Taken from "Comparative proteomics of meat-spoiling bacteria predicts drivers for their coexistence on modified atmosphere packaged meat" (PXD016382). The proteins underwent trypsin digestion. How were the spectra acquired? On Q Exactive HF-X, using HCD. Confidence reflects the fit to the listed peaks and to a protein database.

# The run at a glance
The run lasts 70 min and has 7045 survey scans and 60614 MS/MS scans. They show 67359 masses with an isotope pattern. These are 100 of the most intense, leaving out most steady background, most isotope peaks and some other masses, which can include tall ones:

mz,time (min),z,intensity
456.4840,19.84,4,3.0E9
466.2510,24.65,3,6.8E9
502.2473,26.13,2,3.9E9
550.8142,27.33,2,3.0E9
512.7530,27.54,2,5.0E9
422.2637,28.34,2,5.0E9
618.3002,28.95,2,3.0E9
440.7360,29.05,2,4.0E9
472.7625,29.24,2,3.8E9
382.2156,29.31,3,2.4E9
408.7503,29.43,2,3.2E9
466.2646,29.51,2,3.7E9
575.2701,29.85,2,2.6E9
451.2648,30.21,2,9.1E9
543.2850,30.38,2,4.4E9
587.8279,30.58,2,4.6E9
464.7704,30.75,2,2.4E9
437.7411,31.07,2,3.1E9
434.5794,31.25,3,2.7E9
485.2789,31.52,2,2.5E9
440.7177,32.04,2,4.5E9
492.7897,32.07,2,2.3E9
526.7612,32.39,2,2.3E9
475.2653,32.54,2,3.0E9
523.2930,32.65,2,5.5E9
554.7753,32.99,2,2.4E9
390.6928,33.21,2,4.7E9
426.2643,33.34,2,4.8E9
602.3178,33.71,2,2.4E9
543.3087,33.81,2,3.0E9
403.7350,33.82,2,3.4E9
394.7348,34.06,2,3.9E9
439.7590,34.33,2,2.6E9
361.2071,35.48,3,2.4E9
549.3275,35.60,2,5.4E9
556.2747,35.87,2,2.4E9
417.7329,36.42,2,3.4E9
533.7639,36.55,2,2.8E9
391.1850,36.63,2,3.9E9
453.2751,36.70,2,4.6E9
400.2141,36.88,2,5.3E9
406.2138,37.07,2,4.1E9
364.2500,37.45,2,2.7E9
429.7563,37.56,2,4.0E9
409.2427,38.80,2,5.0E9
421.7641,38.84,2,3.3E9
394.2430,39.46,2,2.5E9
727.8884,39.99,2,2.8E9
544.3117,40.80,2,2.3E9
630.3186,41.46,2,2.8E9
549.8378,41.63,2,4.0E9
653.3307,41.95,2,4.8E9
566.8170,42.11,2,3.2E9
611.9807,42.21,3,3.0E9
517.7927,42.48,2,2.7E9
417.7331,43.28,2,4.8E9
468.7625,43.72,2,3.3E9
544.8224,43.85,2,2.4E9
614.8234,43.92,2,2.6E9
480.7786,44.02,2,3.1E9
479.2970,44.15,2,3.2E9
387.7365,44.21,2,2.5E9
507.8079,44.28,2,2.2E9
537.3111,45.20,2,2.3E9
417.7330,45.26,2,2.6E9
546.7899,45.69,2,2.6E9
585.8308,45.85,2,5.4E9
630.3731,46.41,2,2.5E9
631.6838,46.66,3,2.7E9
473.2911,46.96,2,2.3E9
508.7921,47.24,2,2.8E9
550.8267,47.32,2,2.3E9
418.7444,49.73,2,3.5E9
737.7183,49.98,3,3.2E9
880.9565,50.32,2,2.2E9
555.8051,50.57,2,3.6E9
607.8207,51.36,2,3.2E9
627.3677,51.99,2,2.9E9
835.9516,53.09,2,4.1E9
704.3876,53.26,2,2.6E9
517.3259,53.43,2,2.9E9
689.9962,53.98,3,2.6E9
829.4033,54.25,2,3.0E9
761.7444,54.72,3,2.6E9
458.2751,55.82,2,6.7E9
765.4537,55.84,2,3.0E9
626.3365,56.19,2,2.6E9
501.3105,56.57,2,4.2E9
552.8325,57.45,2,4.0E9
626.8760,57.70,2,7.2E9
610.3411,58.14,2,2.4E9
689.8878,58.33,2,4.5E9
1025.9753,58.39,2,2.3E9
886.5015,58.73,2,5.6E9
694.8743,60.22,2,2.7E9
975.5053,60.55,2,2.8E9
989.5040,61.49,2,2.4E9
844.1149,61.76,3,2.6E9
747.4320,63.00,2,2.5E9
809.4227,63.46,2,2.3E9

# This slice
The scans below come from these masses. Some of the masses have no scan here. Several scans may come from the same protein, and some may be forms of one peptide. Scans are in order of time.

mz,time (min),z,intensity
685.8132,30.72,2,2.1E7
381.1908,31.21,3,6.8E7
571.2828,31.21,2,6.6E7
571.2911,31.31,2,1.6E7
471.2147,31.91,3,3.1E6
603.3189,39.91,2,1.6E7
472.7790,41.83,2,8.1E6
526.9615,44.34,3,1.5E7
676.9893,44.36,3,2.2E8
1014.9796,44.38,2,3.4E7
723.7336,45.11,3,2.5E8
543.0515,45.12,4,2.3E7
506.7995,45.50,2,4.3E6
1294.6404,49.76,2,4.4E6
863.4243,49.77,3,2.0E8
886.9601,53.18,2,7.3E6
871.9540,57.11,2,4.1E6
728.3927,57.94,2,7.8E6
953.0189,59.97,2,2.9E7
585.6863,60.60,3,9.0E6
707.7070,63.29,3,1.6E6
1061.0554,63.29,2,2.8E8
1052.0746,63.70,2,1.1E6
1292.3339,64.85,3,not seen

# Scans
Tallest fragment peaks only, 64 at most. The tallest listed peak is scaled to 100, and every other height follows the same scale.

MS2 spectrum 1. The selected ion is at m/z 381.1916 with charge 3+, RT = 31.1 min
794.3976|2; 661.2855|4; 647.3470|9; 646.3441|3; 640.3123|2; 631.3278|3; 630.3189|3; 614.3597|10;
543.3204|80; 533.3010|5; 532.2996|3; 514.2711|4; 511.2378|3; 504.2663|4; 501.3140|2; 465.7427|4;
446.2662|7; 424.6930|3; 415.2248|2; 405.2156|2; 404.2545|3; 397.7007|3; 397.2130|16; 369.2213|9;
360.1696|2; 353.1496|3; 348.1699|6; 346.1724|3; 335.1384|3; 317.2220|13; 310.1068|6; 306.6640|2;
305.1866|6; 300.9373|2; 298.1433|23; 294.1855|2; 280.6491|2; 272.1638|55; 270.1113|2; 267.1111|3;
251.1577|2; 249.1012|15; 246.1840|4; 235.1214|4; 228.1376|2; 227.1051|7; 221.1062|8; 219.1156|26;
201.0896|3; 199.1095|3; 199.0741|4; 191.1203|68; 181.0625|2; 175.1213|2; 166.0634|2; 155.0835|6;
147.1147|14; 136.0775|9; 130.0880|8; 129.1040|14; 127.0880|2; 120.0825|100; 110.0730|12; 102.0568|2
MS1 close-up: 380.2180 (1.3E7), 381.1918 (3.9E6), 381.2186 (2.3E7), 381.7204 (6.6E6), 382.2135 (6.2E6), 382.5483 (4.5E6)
Peptide call: (-17.03)-QHVYAHEFK
Probability correct: 99%
Protein: UTP--glucose-1-phosphate uridylyltransferase (galU, A0A9Q3XU18)
Peak identities: 102.0568: immonium E; 110.0730: immonium H; 120.0825: immonium F; 129.1040: y1-H2O; 130.0880: y1-NH3; 136.0775: immonium Y; 147.1147: y1; 221.1062: a2; 249.1012: b2; 280.6491: y4^2; 294.1855: y2; 348.1699: b3; 360.1696: b6^2; 397.7007: y6^2; 405.2156: y3-H2O; 424.6930: b7^2; 511.2378: b4; 631.3278: y5; 794.3976: y6
Another precursor seems to contribute: FAPEAVK, 2+, precursor 381.22. Ions: 219.1156: b2; 246.1840: y2; 317.2220: y3; 446.2662: y4; 543.3204: y5; 614.3597: y6

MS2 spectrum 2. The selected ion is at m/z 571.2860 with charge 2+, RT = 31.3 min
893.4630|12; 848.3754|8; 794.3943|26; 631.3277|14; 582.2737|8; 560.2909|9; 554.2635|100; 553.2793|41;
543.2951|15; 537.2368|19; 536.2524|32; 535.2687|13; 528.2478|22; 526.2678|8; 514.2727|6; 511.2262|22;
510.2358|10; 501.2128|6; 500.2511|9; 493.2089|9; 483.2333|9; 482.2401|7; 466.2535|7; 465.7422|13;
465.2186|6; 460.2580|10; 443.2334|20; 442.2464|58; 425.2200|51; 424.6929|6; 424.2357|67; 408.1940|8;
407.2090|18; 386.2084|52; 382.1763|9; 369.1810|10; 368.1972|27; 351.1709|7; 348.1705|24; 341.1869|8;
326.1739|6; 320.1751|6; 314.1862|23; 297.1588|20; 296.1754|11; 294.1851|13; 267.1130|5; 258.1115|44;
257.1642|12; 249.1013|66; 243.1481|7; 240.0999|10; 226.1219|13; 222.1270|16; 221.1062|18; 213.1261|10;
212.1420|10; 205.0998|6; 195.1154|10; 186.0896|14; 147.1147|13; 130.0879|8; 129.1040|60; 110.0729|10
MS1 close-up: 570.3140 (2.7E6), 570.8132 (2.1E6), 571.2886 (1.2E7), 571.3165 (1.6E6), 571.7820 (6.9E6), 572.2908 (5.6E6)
The same neutral mass as scan 1, at another charge and at about the same time. Recurring here: scan 1's b2, b3, b7^2, y1, y2, y5 and y6.
Peptide call: (-17.03)-QHVYAHEFK
Probability correct: 90%
Protein: UTP--glucose-1-phosphate uridylyltransferase (galU, A0A9Q3XU18)
Peak identities: 110.0729: immonium H; 129.1040: y1-H2O; 130.0879: y1-NH3; 147.1147: y1; 221.1062: a2; 249.1013: b2; 294.1851: y2; 320.1751: a3; 348.1705: b3; 424.6929: b7^2; 501.2128: int. YAHE; 560.2909: y4; 582.2737: b5; 631.3277: y5; 794.3943: y6; 848.3754: b7; 893.4630: y7

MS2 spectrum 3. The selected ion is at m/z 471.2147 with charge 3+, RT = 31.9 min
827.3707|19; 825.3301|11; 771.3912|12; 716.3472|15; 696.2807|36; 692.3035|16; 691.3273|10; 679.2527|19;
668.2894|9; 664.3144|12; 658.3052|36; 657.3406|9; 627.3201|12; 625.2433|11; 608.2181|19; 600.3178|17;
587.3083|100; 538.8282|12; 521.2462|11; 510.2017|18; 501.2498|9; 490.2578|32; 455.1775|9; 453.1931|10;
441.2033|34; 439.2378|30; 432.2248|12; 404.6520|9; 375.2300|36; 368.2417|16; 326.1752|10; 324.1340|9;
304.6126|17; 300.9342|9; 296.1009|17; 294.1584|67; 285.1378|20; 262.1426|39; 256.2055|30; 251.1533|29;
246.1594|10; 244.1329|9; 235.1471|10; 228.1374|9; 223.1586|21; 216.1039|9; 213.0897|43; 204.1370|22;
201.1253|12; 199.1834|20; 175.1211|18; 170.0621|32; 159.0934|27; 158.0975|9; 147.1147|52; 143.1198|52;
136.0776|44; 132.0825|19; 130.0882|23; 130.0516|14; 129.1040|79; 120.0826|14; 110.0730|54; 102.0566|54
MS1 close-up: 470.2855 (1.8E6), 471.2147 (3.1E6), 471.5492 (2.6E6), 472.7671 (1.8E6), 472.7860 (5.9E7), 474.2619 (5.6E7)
Peptide call: WEHGDAEPDIDK
Probability correct: 99%
Protein: COG0488: ATPase components of ABC transporters with duplicated ATPase domains (C122C_0054, A0ABP2BAE8)
Peak identities: 102.0566: immonium E; 110.0730: immonium H; 129.1040: y1-H2O; 130.0882: y1-NH3; 147.1147: y1; 159.0934: immonium W; 244.1329: y2-H2O; 262.1426: y2; 294.1584: y5^2; 324.1340: int. EHG; 326.1752: int. PDI; 375.2300: y3; 441.2033: int. PDID; 453.1931: b3; 490.2578: y4; 510.2017: b9-H2O^2; 587.3083: y5; 625.2433: b5; 668.2894: a6; 696.2807: b6; 716.3472: y6; 825.3301: b7

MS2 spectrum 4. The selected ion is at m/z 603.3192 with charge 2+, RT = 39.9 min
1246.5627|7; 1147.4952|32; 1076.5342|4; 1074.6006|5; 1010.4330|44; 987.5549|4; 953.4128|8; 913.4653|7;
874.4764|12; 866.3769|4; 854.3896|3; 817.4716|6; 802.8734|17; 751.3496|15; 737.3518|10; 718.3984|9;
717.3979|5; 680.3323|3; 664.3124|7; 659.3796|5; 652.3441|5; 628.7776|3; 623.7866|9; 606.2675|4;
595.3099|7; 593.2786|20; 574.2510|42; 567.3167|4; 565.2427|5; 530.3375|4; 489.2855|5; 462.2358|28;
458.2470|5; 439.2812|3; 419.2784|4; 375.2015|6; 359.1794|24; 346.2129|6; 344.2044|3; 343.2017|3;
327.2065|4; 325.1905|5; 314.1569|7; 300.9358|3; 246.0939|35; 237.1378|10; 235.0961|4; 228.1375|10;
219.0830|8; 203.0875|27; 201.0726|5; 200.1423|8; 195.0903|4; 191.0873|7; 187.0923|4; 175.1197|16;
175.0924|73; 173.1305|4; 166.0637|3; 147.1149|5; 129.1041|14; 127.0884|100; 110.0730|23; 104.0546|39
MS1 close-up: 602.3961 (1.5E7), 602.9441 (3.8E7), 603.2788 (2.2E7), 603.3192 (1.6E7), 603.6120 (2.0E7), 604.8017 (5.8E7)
Peptide call: MSLSQEALAQK
Probability correct: 90%
Protein: COG0488: ATPase components of ABC transporters with duplicated ATPase domains (C122C_0054, A0ABP2BAE8)
Peak identities: 104.0546: immonium M; 129.1041: y1-H2O; 147.1149: y1; 191.0873: a2; 201.0726: b2-H2O; 219.0830: b2; 314.1569: b3-H2O; 346.2129: y3; 530.3375: y5; 659.3796: y6; 874.4764: y8; 913.4653: b9-H2O; 987.5549: y9; 1074.6006: y10
Another precursor seems to contribute: AMMNIVHGSDSAMSAER, 3+, precursor 602.94. Ions: 175.1197: y1; 203.0875: b2; 375.2015: y3; 462.2358: y4; 593.2786: y5; 751.3496: y7; 866.3769: y8; 953.4128: y9; 1010.4330: y10; 1147.4952: y11; 1246.5627: y12

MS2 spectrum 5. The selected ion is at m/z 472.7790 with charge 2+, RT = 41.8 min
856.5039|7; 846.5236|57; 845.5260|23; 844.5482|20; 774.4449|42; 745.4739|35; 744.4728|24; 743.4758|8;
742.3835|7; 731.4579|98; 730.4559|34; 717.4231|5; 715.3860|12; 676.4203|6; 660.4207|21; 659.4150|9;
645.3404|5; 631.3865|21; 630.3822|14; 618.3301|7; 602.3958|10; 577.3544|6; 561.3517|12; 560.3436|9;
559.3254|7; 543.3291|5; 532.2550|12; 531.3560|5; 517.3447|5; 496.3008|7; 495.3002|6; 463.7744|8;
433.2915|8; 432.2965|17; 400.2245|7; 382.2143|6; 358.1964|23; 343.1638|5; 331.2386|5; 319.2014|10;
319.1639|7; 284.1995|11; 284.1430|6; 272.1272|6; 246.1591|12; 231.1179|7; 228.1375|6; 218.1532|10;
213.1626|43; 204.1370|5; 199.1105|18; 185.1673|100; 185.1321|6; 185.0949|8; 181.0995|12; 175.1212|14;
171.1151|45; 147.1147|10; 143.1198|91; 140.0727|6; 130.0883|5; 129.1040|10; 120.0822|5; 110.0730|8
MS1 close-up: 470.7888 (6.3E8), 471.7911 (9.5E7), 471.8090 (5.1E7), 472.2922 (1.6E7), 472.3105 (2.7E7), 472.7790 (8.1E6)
Peptide call: GLGDAVLTAK
Probability correct: 99%
Protein: UTP--glucose-1-phosphate uridylyltransferase (galU, A0A9Q3XU18)
Peak identities: 129.1040: y1-H2O; 130.0883: y1-NH3; 143.1198: a2; 147.1147: y1; 171.1151: b2; 218.1532: y2; 228.1375: b3; 284.1995: int. AVL; 319.2014: y3; 343.1638: b4; 463.7744: precursor-H2O^2; 531.3560: y5; 602.3958: y6; 717.4231: y7; 774.4449: y8
Another precursor seems to contribute: IVHLNVPINNER, 3+, precursor 473.27. Ions: 175.1212: y1; 213.1626: b2; 532.2550: y4; 577.3544: b5; 645.3404: y5; 676.4203: b6

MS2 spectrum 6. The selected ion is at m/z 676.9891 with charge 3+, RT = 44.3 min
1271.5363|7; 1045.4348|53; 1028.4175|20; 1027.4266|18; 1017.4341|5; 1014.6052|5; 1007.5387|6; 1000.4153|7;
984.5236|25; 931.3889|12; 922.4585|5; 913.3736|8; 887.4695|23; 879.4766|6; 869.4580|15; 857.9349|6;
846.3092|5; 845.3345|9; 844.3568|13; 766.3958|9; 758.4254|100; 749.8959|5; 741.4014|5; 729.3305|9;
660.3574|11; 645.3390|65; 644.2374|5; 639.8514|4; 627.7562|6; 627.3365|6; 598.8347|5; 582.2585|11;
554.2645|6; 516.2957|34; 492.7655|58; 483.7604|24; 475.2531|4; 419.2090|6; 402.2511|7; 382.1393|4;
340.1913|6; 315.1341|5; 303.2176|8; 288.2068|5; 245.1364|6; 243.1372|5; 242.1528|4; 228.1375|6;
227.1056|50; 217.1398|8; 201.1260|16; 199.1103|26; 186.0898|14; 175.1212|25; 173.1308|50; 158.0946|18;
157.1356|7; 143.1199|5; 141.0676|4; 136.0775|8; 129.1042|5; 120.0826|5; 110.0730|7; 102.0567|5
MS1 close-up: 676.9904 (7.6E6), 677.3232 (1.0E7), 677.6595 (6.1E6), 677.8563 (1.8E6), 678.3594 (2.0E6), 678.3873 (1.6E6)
Peptide call: SIEDHFDSNPELENNLR
Probability correct: 99%
Protein: UTP--glucose-1-phosphate uridylyltransferase (galU, A0A9Q3XU18)
Peak identities: 102.0567: immonium E; 110.0730: immonium H; 120.0826: immonium F; 158.0946: y1-NH3; 173.1308: a2; 175.1212: y1; 199.1103: int. PE-CO; 201.1260: b2; 227.1056: int. PE; 228.1375: int. NL; 243.1372: int. IE; 288.2068: y2; 340.1913: int. PEL; 382.1393: int. EDH; 402.2511: y3; 483.7604: y8-H2O^2; 492.7655: y8^2; 516.2957: y4; 554.2645: a5; 582.2585: b5; 627.7562: b11-NH3^2; 645.3390: y5; 729.3305: b6; 741.4014: y6-NH3; 758.4254: y6; 844.3568: b7; 869.4580: y7-H2O; 887.4695: y7; 913.3736: b8-H2O; 931.3889: b8; 984.5236: y8; 1017.4341: a9; 1027.4266: b9-H2O; 1028.4175: b9-NH3; 1045.4348: b9; 1271.5363: b11

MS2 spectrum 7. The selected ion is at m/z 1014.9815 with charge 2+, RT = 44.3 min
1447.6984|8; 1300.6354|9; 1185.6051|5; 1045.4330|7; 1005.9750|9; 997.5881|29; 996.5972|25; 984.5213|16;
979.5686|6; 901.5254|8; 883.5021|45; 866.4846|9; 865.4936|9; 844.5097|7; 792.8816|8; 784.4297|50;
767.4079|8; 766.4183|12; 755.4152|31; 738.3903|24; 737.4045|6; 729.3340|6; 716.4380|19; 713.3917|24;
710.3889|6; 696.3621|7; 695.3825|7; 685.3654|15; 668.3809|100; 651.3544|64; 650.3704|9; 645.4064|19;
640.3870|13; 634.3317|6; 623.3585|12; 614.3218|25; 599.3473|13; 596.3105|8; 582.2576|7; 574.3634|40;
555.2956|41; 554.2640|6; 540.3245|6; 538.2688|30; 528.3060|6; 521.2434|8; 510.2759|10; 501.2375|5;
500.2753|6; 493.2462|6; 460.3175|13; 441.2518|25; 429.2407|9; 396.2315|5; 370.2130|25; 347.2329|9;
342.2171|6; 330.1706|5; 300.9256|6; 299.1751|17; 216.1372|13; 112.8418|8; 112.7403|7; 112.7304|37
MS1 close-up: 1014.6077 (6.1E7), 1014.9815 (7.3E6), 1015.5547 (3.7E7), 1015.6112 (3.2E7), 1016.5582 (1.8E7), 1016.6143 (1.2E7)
Same neutral mass as scan 6, in a different charge state and at about the same time. Shared peaks include scan 6's b5, b6, b9 and y8.
Peptide call: SIEDHFDSNPELENNLR
Probability correct: 90%
Protein: UTP--glucose-1-phosphate uridylyltransferase (galU, A0A9Q3XU18)
Peak identities: 330.1706: b3; 554.2640: a5; 582.2576: b5; 729.3340: b6; 792.8816: y13^2; 984.5213: y8; 1005.9750: precursor-H2O^2; 1045.4330: b9; 1185.6051: y10; 1300.6354: y11; 1447.6984: y12

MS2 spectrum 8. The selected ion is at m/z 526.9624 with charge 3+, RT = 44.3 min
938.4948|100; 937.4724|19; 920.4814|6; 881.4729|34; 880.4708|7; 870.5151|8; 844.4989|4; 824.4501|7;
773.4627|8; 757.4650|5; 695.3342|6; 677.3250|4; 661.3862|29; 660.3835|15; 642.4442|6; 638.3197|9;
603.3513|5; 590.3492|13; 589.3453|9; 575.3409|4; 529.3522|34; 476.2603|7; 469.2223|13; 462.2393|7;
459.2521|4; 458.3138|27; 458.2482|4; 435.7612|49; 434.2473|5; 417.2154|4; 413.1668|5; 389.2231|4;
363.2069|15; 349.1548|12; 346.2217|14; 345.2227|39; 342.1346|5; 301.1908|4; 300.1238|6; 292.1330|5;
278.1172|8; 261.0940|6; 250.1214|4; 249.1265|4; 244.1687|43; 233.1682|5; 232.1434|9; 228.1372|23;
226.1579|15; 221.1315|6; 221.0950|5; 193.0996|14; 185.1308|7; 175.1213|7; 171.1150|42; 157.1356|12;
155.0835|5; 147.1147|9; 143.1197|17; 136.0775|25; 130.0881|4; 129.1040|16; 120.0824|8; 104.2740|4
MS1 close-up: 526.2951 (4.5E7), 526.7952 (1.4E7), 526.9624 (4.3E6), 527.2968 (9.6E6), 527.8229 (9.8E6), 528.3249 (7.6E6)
Peptide call: PKPEDAPSDLAIIGR
Probability correct: 99%
Protein: UTP--glucose-1-phosphate uridylyltransferase (galU, A0A9Q3XU18)
Peak identities: 175.1213: y1; 226.1579: b2; 232.1434: y2; 434.2473: b4-H2O; 458.3138: y4; 469.2223: b9^2; 529.3522: y5; 638.3197: b6; 757.4650: y7; 844.4989: y8

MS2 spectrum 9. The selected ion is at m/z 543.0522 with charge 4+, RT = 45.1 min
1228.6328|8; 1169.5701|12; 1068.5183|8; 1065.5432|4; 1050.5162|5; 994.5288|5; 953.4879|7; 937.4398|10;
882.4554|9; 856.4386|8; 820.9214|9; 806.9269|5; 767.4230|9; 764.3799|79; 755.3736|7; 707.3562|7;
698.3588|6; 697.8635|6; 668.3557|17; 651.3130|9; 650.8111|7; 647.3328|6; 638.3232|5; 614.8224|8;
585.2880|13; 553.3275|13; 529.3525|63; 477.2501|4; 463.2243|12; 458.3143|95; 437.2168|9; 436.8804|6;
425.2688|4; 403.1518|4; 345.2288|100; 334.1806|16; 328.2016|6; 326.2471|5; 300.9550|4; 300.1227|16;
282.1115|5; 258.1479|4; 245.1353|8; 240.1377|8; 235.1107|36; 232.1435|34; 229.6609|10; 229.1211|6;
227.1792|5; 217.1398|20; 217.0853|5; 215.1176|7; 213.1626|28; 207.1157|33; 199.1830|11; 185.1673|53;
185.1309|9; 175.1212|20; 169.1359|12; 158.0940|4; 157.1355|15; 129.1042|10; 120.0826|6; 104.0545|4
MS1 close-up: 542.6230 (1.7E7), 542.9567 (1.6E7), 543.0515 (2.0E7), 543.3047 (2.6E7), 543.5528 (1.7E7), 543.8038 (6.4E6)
Against scan 8, this peptide measures about 590.31 Da heavier. Shared peaks include scan 8's y1, y2, y4 and y5. Moved by the same mass, divided by the ion's charge: that scan's b6 to 1228.6328 (b11 here), b9^2 to 764.3799 (b14^2 here).
Peptide call: SFVEKPKPEDAPSDLAIIGR
Probability correct: 99%
Protein: UTP--glucose-1-phosphate uridylyltransferase (galU, A0A9Q3XU18)
Peak identities: 120.0826: immonium F; 157.1355: int. LA-CO; 158.0940: y1-NH3; 175.1212: y1; 185.1309: int. LA; 199.1830: int. II-CO; 207.1157: a2; 215.1176: y2-NH3; 227.1792: int. II; 229.1211: int. VE; 229.6609: y4^2; 232.1435: y2; 235.1107: b2; 240.1377: int. EK-H2O; 258.1479: int. EK; 282.1115: int. PSD-H2O; 300.1227: int. PSD; 328.2016: y3-NH3; 334.1806: b3; 345.2288: y3; 458.3143: y4; 463.2243: b4; 529.3525: y5; 614.8224: b11^2; 638.3232: int. PKPEDA; 668.3557: y13-H2O^2; 697.8635: b13-H2O^2; 698.3588: b13-NH3^2; 755.3736: b14-H2O^2; 764.3799: b14^2; 820.9214: b15^2; 856.4386: b16^2; 1228.6328: b11

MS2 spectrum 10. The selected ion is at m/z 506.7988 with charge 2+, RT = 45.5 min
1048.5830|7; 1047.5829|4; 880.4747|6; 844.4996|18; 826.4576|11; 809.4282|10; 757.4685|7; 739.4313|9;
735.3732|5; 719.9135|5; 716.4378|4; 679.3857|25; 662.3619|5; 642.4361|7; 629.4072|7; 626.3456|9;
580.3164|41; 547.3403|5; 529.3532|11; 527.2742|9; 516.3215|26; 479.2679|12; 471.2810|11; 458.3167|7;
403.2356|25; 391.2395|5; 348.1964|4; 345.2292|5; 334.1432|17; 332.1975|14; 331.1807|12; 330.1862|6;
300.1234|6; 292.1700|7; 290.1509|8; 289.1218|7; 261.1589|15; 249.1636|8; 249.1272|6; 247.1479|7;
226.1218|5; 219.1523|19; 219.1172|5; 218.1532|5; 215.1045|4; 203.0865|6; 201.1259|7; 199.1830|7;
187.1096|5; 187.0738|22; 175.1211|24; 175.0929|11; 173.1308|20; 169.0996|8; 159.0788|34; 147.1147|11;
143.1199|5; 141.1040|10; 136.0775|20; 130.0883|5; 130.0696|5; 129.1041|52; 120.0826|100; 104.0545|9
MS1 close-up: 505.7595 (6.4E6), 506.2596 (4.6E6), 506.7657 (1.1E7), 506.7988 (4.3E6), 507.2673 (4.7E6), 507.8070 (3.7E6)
Compared with scan 8, this peptide measures about 566.28 Da lighter. Recurring here: scan 8's y1, y4, y5, y7 and y8.
Peptide call: APSDLAIIGR
Probability correct: 90%
Protein: UTP--glucose-1-phosphate uridylyltransferase (galU, A0A9Q3XU18)
Peak identities: 141.1040: a2; 169.0996: b2; 175.1211: y1; 345.2292: y3; 458.3167: y4; 471.2810: y9^2; 529.3532: y5; 642.4361: y6; 757.4685: y7; 844.4996: y8

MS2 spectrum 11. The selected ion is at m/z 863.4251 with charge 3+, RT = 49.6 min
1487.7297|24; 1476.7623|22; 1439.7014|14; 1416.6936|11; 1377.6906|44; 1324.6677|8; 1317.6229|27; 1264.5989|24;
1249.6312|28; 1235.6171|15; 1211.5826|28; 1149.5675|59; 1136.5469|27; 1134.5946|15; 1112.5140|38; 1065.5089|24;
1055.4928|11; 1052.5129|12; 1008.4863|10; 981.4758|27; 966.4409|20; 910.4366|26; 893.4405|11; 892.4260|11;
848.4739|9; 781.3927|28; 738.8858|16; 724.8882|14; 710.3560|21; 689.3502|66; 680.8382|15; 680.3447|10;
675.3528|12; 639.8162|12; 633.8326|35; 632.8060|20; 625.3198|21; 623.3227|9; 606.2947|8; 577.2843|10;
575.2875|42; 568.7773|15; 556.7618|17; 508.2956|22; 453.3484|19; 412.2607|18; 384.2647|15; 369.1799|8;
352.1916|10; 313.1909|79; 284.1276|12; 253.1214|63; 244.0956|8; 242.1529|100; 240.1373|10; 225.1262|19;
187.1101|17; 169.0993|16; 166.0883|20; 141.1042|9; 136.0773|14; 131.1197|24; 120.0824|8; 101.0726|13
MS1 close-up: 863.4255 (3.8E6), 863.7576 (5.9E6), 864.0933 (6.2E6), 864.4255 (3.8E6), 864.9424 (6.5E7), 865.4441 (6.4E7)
Peptide call: VPHDQVSEYGVIDPAAEASDGLYR
Probability correct: 99%
Protein: UTP--glucose-1-phosphate uridylyltransferase (galU, A0A9Q3XU18)
Peak identities: 101.0726: immonium Q; 136.0773: immonium Y; 240.1373: int. PAA; 284.1276: int. DPA; 369.1799: int. PAAE; 508.2956: y4; 556.7618: b10^2; 575.2875: y11^2; 577.2843: b5; 606.2947: b11^2; 623.3227: y5; 632.8060: y12^2; 680.3447: y13-H2O^2; 680.8382: y13-NH3^2; 689.3502: y13^2; 710.3560: y6; 738.8858: y14^2; 781.3927: y7; 892.4260: b8; 910.4366: y8; 981.4758: y9; 1052.5129: y10; 1055.4928: b9; 1112.5140: b10; 1149.5675: y11; 1211.5826: b11; 1264.5989: y12; 1324.6677: b12; 1377.6906: y13; 1439.7014: b13; 1476.7623: y14

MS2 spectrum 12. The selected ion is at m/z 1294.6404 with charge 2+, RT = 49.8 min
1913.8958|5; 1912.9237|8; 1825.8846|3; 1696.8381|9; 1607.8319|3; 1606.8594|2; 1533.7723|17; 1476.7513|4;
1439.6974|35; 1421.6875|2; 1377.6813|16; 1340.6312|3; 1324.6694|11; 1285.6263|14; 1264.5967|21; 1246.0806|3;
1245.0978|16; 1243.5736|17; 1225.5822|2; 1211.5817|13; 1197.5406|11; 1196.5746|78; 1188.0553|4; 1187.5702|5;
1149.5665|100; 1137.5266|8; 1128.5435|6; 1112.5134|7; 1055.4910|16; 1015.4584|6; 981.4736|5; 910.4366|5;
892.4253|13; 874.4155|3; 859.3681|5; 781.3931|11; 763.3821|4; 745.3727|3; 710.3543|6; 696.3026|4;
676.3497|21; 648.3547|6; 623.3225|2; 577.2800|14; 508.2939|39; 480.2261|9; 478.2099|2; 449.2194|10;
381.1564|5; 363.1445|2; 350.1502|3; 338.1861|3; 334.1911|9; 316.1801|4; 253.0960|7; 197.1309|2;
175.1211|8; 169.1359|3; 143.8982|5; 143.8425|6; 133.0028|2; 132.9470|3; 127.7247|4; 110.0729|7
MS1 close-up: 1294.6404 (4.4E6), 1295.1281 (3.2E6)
Same neutral mass as scan 11, in a different charge state and at about the same time. The peaks in common include that scan's y6, y7, y8, y9, y11, y12, y13 and y14.
Peptide call: VPHDQVSEYGVIDPAAEASDGLYR
Probability correct: 99%
Protein: UTP--glucose-1-phosphate uridylyltransferase (galU, A0A9Q3XU18)
Peak identities: 110.0729: immonium H; 169.1359: a2; 175.1211: y1; 197.1309: b2; 253.0960: int. HD; 316.1801: b3-H2O; 334.1911: b3; 338.1861: y2; 350.1502: int. PHD; 381.1564: int. HDQ; 449.2194: b4; 478.2099: int. PHDQ; 480.2261: int. HDQV; 508.2939: y4; 577.2800: b5; 623.3225: y5; 648.3547: a6; 676.3497: b6; 710.3543: y6; 745.3727: b7-H2O; 763.3821: b7; 781.3931: y7; 874.4155: b8-H2O; 892.4253: b8; 910.4366: y8; 981.4736: y9; 1055.4910: b9; 1112.5134: b10; 1149.5665: y11; 1187.5702: y22-H2O^2; 1188.0553: y22-NH3^2; 1196.5746: y22^2; 1211.5817: b11; 1245.0978: y23^2; 1264.5967: y12; 1285.6263: precursor-H2O^2; 1324.6694: b12; 1377.6813: y13; 1421.6875: b13-H2O; 1439.6974: b13; 1476.7513: y14; 1533.7723: y15; 1696.8381: y16; 1825.8846: y17; 1912.9237: y18

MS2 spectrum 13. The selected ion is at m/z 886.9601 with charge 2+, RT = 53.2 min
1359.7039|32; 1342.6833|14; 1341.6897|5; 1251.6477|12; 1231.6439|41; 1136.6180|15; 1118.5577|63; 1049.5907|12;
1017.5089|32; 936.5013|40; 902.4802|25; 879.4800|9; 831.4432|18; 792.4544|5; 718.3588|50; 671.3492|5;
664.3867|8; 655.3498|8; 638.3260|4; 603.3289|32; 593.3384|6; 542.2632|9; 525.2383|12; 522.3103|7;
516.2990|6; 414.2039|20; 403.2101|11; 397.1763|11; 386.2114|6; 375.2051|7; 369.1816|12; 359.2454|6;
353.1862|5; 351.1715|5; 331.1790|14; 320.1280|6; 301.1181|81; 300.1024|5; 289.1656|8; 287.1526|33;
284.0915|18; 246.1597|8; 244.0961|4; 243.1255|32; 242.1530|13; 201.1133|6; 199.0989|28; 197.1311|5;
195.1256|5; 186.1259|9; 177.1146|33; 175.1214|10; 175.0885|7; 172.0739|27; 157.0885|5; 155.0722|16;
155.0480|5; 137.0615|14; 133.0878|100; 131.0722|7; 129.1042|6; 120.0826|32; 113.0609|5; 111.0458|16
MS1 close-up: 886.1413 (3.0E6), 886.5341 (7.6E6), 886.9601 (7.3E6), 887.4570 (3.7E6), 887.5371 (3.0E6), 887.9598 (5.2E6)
Peptide call: GNEIQLTDAIDSLNNR
Probability correct: 90%
Protein: UTP--glucose-1-phosphate uridylyltransferase (galU, A0A9Q3XU18)
Peak identities: 155.0480: b2-NH3; 172.0739: b2; 175.1214: y1; 242.1530: int. IQ; 244.0961: int. NE; 284.0915: b3-NH3; 289.1656: y2; 301.1181: b3; 386.2114: a4; 397.1763: b4-NH3; 403.2101: y3; 414.2039: b4; 516.2990: y4; 525.2383: b5-NH3; 542.2632: b5; 603.3289: y5; 638.3260: b6-NH3; 655.3498: b6; 671.3492: y12-H2O^2; 718.3588: y6; 831.4432: y7; 902.4802: y8; 1017.5089: y9; 1118.5577: y10; 1231.6439: y11; 1341.6897: y12-H2O; 1342.6833: y12-NH3; 1359.7039: y12

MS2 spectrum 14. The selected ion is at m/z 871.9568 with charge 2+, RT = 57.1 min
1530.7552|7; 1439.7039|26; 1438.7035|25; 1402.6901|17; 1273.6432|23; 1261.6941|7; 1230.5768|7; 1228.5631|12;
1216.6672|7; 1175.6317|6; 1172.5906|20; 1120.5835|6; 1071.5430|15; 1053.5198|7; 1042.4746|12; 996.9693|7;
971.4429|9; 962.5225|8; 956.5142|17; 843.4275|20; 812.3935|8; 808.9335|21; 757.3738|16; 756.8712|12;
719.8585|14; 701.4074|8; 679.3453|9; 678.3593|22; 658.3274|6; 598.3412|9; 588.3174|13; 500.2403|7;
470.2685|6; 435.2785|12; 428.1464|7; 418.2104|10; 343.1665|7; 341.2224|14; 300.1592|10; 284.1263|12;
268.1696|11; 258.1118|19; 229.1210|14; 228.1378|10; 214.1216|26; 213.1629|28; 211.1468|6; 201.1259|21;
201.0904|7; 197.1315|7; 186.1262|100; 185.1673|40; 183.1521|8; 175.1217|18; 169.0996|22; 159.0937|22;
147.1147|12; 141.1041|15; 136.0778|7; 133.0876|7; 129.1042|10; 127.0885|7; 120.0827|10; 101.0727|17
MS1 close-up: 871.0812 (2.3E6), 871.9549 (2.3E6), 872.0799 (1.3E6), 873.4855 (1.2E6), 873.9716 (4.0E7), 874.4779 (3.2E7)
Peptide call: IVQETTDINMYFIR
Probability correct: 99%
Protein: UTP--glucose-1-phosphate uridylyltransferase (galU, A0A9Q3XU18)
Peak identities: 101.0727: immonium Q; 120.0827: immonium F; 136.0778: immonium Y; 175.1217: y1; 185.1673: a2; 213.1629: b2; 341.2224: b3; 343.1665: int. DIN; 435.2785: y3; 470.2685: b4; 598.3412: y4; 756.8712: y12-H2O^2; 757.3738: y12-H2O^2 iso1; 843.4275: y6; 956.5142: y7; 1071.5430: y8; 1172.5906: y9; 1273.6432: y10; 1402.6901: y11; 1530.7552: y12

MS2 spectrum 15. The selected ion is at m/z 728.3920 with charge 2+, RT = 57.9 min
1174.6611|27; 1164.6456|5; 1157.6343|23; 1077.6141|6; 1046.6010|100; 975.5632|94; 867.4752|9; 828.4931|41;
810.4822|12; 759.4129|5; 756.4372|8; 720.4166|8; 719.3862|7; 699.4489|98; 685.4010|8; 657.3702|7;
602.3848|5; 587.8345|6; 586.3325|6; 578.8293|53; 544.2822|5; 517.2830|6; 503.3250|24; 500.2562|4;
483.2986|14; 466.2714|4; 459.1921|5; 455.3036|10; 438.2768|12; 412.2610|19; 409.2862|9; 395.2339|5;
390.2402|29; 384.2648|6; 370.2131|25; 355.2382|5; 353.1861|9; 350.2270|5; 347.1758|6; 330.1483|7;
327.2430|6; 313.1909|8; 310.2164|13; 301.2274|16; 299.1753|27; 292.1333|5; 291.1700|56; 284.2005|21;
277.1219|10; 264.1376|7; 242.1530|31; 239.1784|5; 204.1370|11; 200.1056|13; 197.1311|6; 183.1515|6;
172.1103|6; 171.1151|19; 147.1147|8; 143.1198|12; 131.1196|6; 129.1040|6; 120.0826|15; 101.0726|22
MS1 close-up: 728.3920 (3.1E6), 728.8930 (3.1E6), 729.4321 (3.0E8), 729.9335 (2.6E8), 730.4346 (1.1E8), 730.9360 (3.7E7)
Peptide call: QYSPIFVTEMIK
Probability correct: 60%
Runners-up: anything else [40%]
Protein: COG0488: ATPase components of ABC transporters with duplicated ATPase domains (C122C_0054, A0ABP2BAE8), if the peptide is right
Peak identities: 101.0726: a1; 120.0826: immonium F; 129.1040: y1-H2O; 147.1147: y1; 264.1376: a2; 292.1333: b2; 459.1921: b4-NH3; 719.3862: precursor-H2O^2; 867.4752: y7; 1077.6141: y9; 1164.6456: y10

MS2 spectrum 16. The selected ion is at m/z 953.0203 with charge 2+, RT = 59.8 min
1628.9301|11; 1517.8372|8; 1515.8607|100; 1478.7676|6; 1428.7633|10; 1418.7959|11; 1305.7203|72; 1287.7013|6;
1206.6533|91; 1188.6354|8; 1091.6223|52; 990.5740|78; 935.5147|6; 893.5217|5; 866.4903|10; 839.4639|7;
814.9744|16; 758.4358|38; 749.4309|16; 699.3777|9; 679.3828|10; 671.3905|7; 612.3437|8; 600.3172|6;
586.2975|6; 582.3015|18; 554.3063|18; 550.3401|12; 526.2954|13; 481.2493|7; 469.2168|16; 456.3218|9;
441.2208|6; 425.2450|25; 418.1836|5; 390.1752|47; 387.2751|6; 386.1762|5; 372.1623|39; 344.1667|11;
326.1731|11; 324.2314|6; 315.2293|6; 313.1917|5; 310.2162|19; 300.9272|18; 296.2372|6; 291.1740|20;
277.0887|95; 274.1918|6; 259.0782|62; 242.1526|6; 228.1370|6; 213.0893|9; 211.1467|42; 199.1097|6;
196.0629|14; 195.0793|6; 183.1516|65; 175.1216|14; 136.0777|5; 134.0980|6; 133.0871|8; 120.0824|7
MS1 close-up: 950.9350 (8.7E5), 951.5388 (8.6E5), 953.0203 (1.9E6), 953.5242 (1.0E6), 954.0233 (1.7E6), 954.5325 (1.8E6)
Peptide call: EM(+15.99)LPIVDTPTIEYIVR
Probability correct: 99%
Protein: UTP--glucose-1-phosphate uridylyltransferase (galU, A0A9Q3XU18)
Peak identities: 136.0777: immonium Y; 175.1216: y1; 183.1516: int. LP-CO; 199.1097: int. TP; 211.1467: int. LP; 213.0893: b2-CH4SO; 259.0782: b2-H2O; 274.1918: y2; 277.0887: b2; 310.2162: int. PIV; 324.2314: int. LPI; 326.1731: b3-CH4SO; 372.1623: b3-H2O; 387.2751: y3; 390.1752: b3; 425.2450: int. PIVD; 469.2168: b4-H2O; 526.2954: int. PIVDT; 550.3401: y4; 582.3015: b5-H2O; 600.3172: b5; 671.3905: a6; 679.3828: y5; 699.3777: b6; 749.4309: y13-H2O^2; 758.4358: y13^2; 814.9744: y14^2; 893.5217: y7; 990.5740: y8; 1091.6223: y9; 1188.6354: y10-H2O; 1206.6533: y10; 1287.7013: y11-H2O; 1305.7203: y11; 1418.7959: y12; 1515.8607: y13; 1628.9301: y14

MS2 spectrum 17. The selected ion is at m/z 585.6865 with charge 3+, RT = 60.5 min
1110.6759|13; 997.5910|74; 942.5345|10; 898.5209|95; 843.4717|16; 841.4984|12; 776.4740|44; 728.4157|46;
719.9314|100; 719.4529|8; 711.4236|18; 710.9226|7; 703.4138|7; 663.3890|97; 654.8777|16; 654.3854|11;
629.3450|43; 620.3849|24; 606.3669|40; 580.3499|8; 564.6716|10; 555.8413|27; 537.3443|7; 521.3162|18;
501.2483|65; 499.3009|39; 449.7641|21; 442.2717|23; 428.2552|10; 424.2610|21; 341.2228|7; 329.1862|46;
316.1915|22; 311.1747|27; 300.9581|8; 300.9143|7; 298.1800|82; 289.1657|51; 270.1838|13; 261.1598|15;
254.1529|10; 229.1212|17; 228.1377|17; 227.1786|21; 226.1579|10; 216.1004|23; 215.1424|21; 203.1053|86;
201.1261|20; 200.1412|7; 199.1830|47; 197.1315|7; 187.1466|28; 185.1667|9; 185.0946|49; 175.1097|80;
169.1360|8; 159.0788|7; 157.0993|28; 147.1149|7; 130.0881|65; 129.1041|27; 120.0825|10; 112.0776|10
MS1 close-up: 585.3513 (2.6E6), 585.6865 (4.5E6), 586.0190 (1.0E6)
Peptide call: TTIINTIVGLVKPDGGR at M+1
Probability correct: 99%
Protein: COG0488: ATPase components of ABC transporters with duplicated ATPase domains (C122C_0054, A0ABP2BAE8)
Peak identities: 129.1041: int. VG-CO; 157.0993: int. VG; 175.1097: a2; 185.0946: b2-H2O; 187.1466: int. TI-CO; 197.1315: int. TI-H2O; 199.1830: int. II-CO; 200.1412: int. IN-CO; 203.1053: b2; 215.1424: int. TI; 216.1004: int. NT; 226.1579: int. KP; 227.1786: int. II; 228.1377: int. IN; 270.1838: int. IVG; 289.1657: y3; 298.1800: b3-H2O; 311.1747: int. INT-H2O; 316.1915: b3; 329.1862: int. INT; 341.2228: int. IIN; 428.2552: int. NTIV; 442.2717: int. TIIN; 449.7641: y9^2; 499.3009: y10^2; 501.2483: y5; 555.8413: y11^2; 606.3669: y12^2; 629.3450: y6; 654.3854: y13-H2O^2; 654.8777: y13-NH3^2; 663.3890: y13^2; 710.9226: y14-H2O^2; 711.4236: y14-NH3^2; 719.9314: y14^2; 728.4157: y7; 776.4740: y15^2; 841.4984: y8; 898.5209: y9; 997.5910: y10; 1110.6759: y11

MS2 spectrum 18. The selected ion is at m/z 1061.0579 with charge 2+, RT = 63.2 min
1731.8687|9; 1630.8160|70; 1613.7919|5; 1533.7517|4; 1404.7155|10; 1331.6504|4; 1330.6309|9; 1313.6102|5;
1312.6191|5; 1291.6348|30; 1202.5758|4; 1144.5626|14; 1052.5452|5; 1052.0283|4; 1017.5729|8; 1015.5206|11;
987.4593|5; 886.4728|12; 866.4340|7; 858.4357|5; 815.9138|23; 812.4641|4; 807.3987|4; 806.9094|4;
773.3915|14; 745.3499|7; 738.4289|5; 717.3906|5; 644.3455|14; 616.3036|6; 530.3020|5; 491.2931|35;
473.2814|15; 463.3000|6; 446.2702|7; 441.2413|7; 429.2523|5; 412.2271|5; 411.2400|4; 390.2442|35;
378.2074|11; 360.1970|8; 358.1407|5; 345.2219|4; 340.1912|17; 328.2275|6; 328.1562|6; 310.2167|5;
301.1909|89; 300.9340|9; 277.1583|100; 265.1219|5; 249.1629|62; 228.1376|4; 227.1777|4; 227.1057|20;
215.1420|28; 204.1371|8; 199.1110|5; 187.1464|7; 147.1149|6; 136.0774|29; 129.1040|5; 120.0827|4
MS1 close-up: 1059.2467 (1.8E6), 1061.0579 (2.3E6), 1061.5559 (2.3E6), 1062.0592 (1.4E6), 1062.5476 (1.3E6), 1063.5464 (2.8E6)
Peptide call: YLLTPEIFEELENTQPGK
Probability correct: 99%
Protein: UTP--glucose-1-phosphate uridylyltransferase (galU, A0A9Q3XU18)
Peak identities: 120.0827: immonium F; 129.1040: y1-H2O; 136.0774: immonium Y; 147.1149: y1; 187.1464: int. LT-CO; 199.1110: int. TP; 204.1371: y2; 215.1420: int. LT; 227.1057: int. PE; 227.1777: int. LL; 249.1629: a2; 277.1583: b2; 301.1909: y3; 310.2167: int. LLT-H2O; 328.1562: int. TPE; 328.2275: int. LLT; 340.1912: int. PEI; 390.2442: b3; 411.2400: y4-H2O; 412.2271: y4-NH3; 429.2523: y4; 441.2413: int. LTPE; 463.3000: a4; 473.2814: b4-H2O; 491.2931: b4; 530.3020: y5; 616.3036: int. PEIFE; 644.3455: y6; 717.3906: b6; 745.3499: int. PEIFEE; 773.3915: y7; 806.9094: y14-H2O^2; 807.3987: y14-NH3^2; 812.4641: b7-H2O; 815.9138: y14^2; 866.4340: y15^2; 886.4728: y8; 1015.5206: y9; 1052.5452: precursor-NH3^2; 1144.5626: y10; 1291.6348: y11; 1404.7155: y12; 1533.7517: y13; 1613.7919: y14-NH3; 1630.8160: y14; 1731.8687: y15

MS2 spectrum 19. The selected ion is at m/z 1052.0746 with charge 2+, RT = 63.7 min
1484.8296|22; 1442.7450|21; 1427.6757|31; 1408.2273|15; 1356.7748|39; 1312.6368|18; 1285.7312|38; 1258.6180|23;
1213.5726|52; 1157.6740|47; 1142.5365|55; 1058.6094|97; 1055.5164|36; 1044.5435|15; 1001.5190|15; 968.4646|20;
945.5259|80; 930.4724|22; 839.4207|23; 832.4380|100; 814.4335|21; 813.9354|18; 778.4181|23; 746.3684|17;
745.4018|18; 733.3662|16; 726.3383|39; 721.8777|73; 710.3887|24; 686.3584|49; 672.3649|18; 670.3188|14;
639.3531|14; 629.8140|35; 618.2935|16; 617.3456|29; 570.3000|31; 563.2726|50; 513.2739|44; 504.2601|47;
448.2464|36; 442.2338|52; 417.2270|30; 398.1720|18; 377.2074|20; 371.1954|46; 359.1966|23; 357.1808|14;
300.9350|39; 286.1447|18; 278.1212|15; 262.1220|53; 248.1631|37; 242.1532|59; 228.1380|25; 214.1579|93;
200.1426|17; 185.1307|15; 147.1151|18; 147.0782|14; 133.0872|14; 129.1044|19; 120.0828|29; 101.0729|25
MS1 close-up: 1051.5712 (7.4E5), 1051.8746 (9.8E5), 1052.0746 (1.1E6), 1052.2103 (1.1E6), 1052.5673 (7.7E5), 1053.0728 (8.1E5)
Peptide call: FNLNEQAQVIISQLSGGQR at M+1
Probability correct: 99%
Protein: COG0488: ATPase components of ABC transporters with duplicated ATPase domains (C122C_0054, A0ABP2BAE8)
Peak identities: 101.0729: immonium Q; 120.0828: immonium F; 262.1220: b2; 357.1808: int. LNE; 417.2270: y4; 504.2601: y5; 617.3456: y6; 618.2935: b5; 745.4018: y7; 746.3684: b6; 814.4335: y8-H2O; 832.4380: y8; 945.5259: y9; 1058.6094: y10; 1157.6740: y11; 1285.7312: y12; 1356.7748: y13; 1484.8296: y14

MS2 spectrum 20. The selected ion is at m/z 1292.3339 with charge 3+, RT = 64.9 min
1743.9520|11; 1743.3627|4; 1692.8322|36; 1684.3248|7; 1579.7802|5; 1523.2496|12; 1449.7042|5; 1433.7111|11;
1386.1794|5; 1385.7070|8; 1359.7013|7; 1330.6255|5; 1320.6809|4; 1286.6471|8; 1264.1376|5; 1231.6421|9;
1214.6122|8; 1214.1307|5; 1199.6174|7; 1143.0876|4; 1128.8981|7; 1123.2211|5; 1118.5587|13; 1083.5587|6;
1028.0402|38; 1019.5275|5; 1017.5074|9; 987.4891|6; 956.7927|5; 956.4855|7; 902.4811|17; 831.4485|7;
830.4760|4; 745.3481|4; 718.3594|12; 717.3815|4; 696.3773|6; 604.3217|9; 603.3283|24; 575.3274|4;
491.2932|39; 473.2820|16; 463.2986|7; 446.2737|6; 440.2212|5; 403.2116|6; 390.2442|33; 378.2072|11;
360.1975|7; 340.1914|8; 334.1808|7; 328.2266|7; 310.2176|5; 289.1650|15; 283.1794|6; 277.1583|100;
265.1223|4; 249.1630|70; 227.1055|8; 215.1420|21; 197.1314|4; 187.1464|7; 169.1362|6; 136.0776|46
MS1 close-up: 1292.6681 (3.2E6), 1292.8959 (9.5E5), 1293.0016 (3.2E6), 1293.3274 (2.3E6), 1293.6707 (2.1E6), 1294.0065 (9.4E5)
Relative to scan 18, the neutral mass is about 1753.88 Da heavier. The peaks in common include scan 18's b2, b3 and b4. Shifted by that mass, divided by the ion's charge: that scan's y15^2 to 1743.3627 (y31^2 here).
Peptide call: YLLTPEIFEELENTQPGKGNEIQLTDAIDSLNNR
Probability correct: 99%
Protein: UTP--glucose-1-phosphate uridylyltransferase (galU, A0A9Q3XU18)
Peak identities: 136.0776: immonium Y; 187.1464: int. LT-CO; 197.1314: int. LT-H2O; 215.1420: int. LT; 227.1055: int. PE; 249.1630: a2; 277.1583: b2; 283.1794: int. PGK; 289.1650: y2; 310.2176: int. LLT-H2O; 328.2266: int. LLT; 340.1914: int. PEI; 390.2442: b3; 403.2116: y3; 463.2986: a4; 473.2820: b4-H2O; 491.2932: b4; 603.3283: y5; 718.3594: y6; 745.3481: int. PEIFEE; 830.4760: b7; 831.4485: y7; 902.4811: y8; 1017.5074: y9; 1019.5275: y19-NH3^2; 1028.0402: y19^2; 1083.5587: y20-NH3^2; 1118.5587: y10; 1199.6174: y22^2; 1214.6122: y11-NH3; 1231.6421: y11; 1264.1376: y23^2; 1286.6471: precursor-NH3^3; 1320.6809: y24^2; 1359.7013: y12; 1523.2496: y27^2; 1684.3248: y30-NH3^2; 1743.3627: y31^2

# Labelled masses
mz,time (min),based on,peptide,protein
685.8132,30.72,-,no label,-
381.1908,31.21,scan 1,(-17.03)-QHVYAHEFK,galU
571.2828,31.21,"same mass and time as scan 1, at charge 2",(-17.03)-QHVYAHEFK,galU
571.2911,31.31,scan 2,(-17.03)-QHVYAHEFK,galU
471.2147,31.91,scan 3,WEHGDAEPDIDK,COG0488: ATPase components of ABC transporters with duplicated ATPase domains (A0ABP2BAE8)
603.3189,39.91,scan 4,MSLSQEALAQK,COG0488: ATPase components of ABC transporters with duplicated ATPase domains (A0ABP2BAE8)
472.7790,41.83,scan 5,GLGDAVLTAK,galU
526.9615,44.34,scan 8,PKPEDAPSDLAIIGR,galU
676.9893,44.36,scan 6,SIEDHFDSNPELENNLR,galU
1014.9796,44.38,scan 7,SIEDHFDSNPELENNLR,galU
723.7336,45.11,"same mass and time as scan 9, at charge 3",SFVEKPKPEDAPSDLAIIGR,galU
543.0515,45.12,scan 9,SFVEKPKPEDAPSDLAIIGR,galU
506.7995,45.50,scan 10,APSDLAIIGR,galU
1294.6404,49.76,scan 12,VPHDQVSEYGVIDPAAEASDGLYR,galU
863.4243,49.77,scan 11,VPHDQVSEYGVIDPAAEASDGLYR,galU
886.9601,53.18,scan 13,GNEIQLTDAIDSLNNR,galU
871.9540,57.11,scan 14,IVQETTDINMYFIR,galU
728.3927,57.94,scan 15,QYSPIFVTEMIK (uncertain),"COG0488: ATPase components of ABC transporters with duplicated ATPase domains (A0ABP2BAE8), if the peptide is right"
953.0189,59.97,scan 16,EM(+15.99)LPIVDTPTIEYIVR,galU
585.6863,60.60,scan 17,TTIINTIVGLVKPDGGR at M+1,COG0488: ATPase components of ABC transporters with duplicated ATPase domains (A0ABP2BAE8)
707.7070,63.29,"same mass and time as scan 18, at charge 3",YLLTPEIFEELENTQPGK,galU
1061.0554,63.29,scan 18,YLLTPEIFEELENTQPGK,galU
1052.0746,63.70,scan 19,FNLNEQAQVIISQLSGGQR at M+1,COG0488: ATPase components of ABC transporters with duplicated ATPase domains (A0ABP2BAE8)
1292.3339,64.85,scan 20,YLLTPEIFEELENTQPGKGNEIQLTDAIDSLNNR,galU

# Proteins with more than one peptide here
- Scans 1, 2, 5, 6, 7, 8, 9, 10, 11, 12, 13, 14, 16, 18 and 20: 12 peptides of UTP--glucose-1-phosphate uridylyltransferase (galU, A0A9Q3XU18). These scans cover residues 28-43, 63-79, 89-102, 108-117, 161-184 and 187-249 of its 290 residues.
- Scans 3, 4, 17 and 19: 4 peptides of COG0488: ATPase components of ABC transporters with duplicated ATPase domains (C122C_0054, A0ABP2BAE8). These scans cover residues 16-26, 37-48, 113-129 and 181-199 of its 296 residues. Scan 15 may belong here too.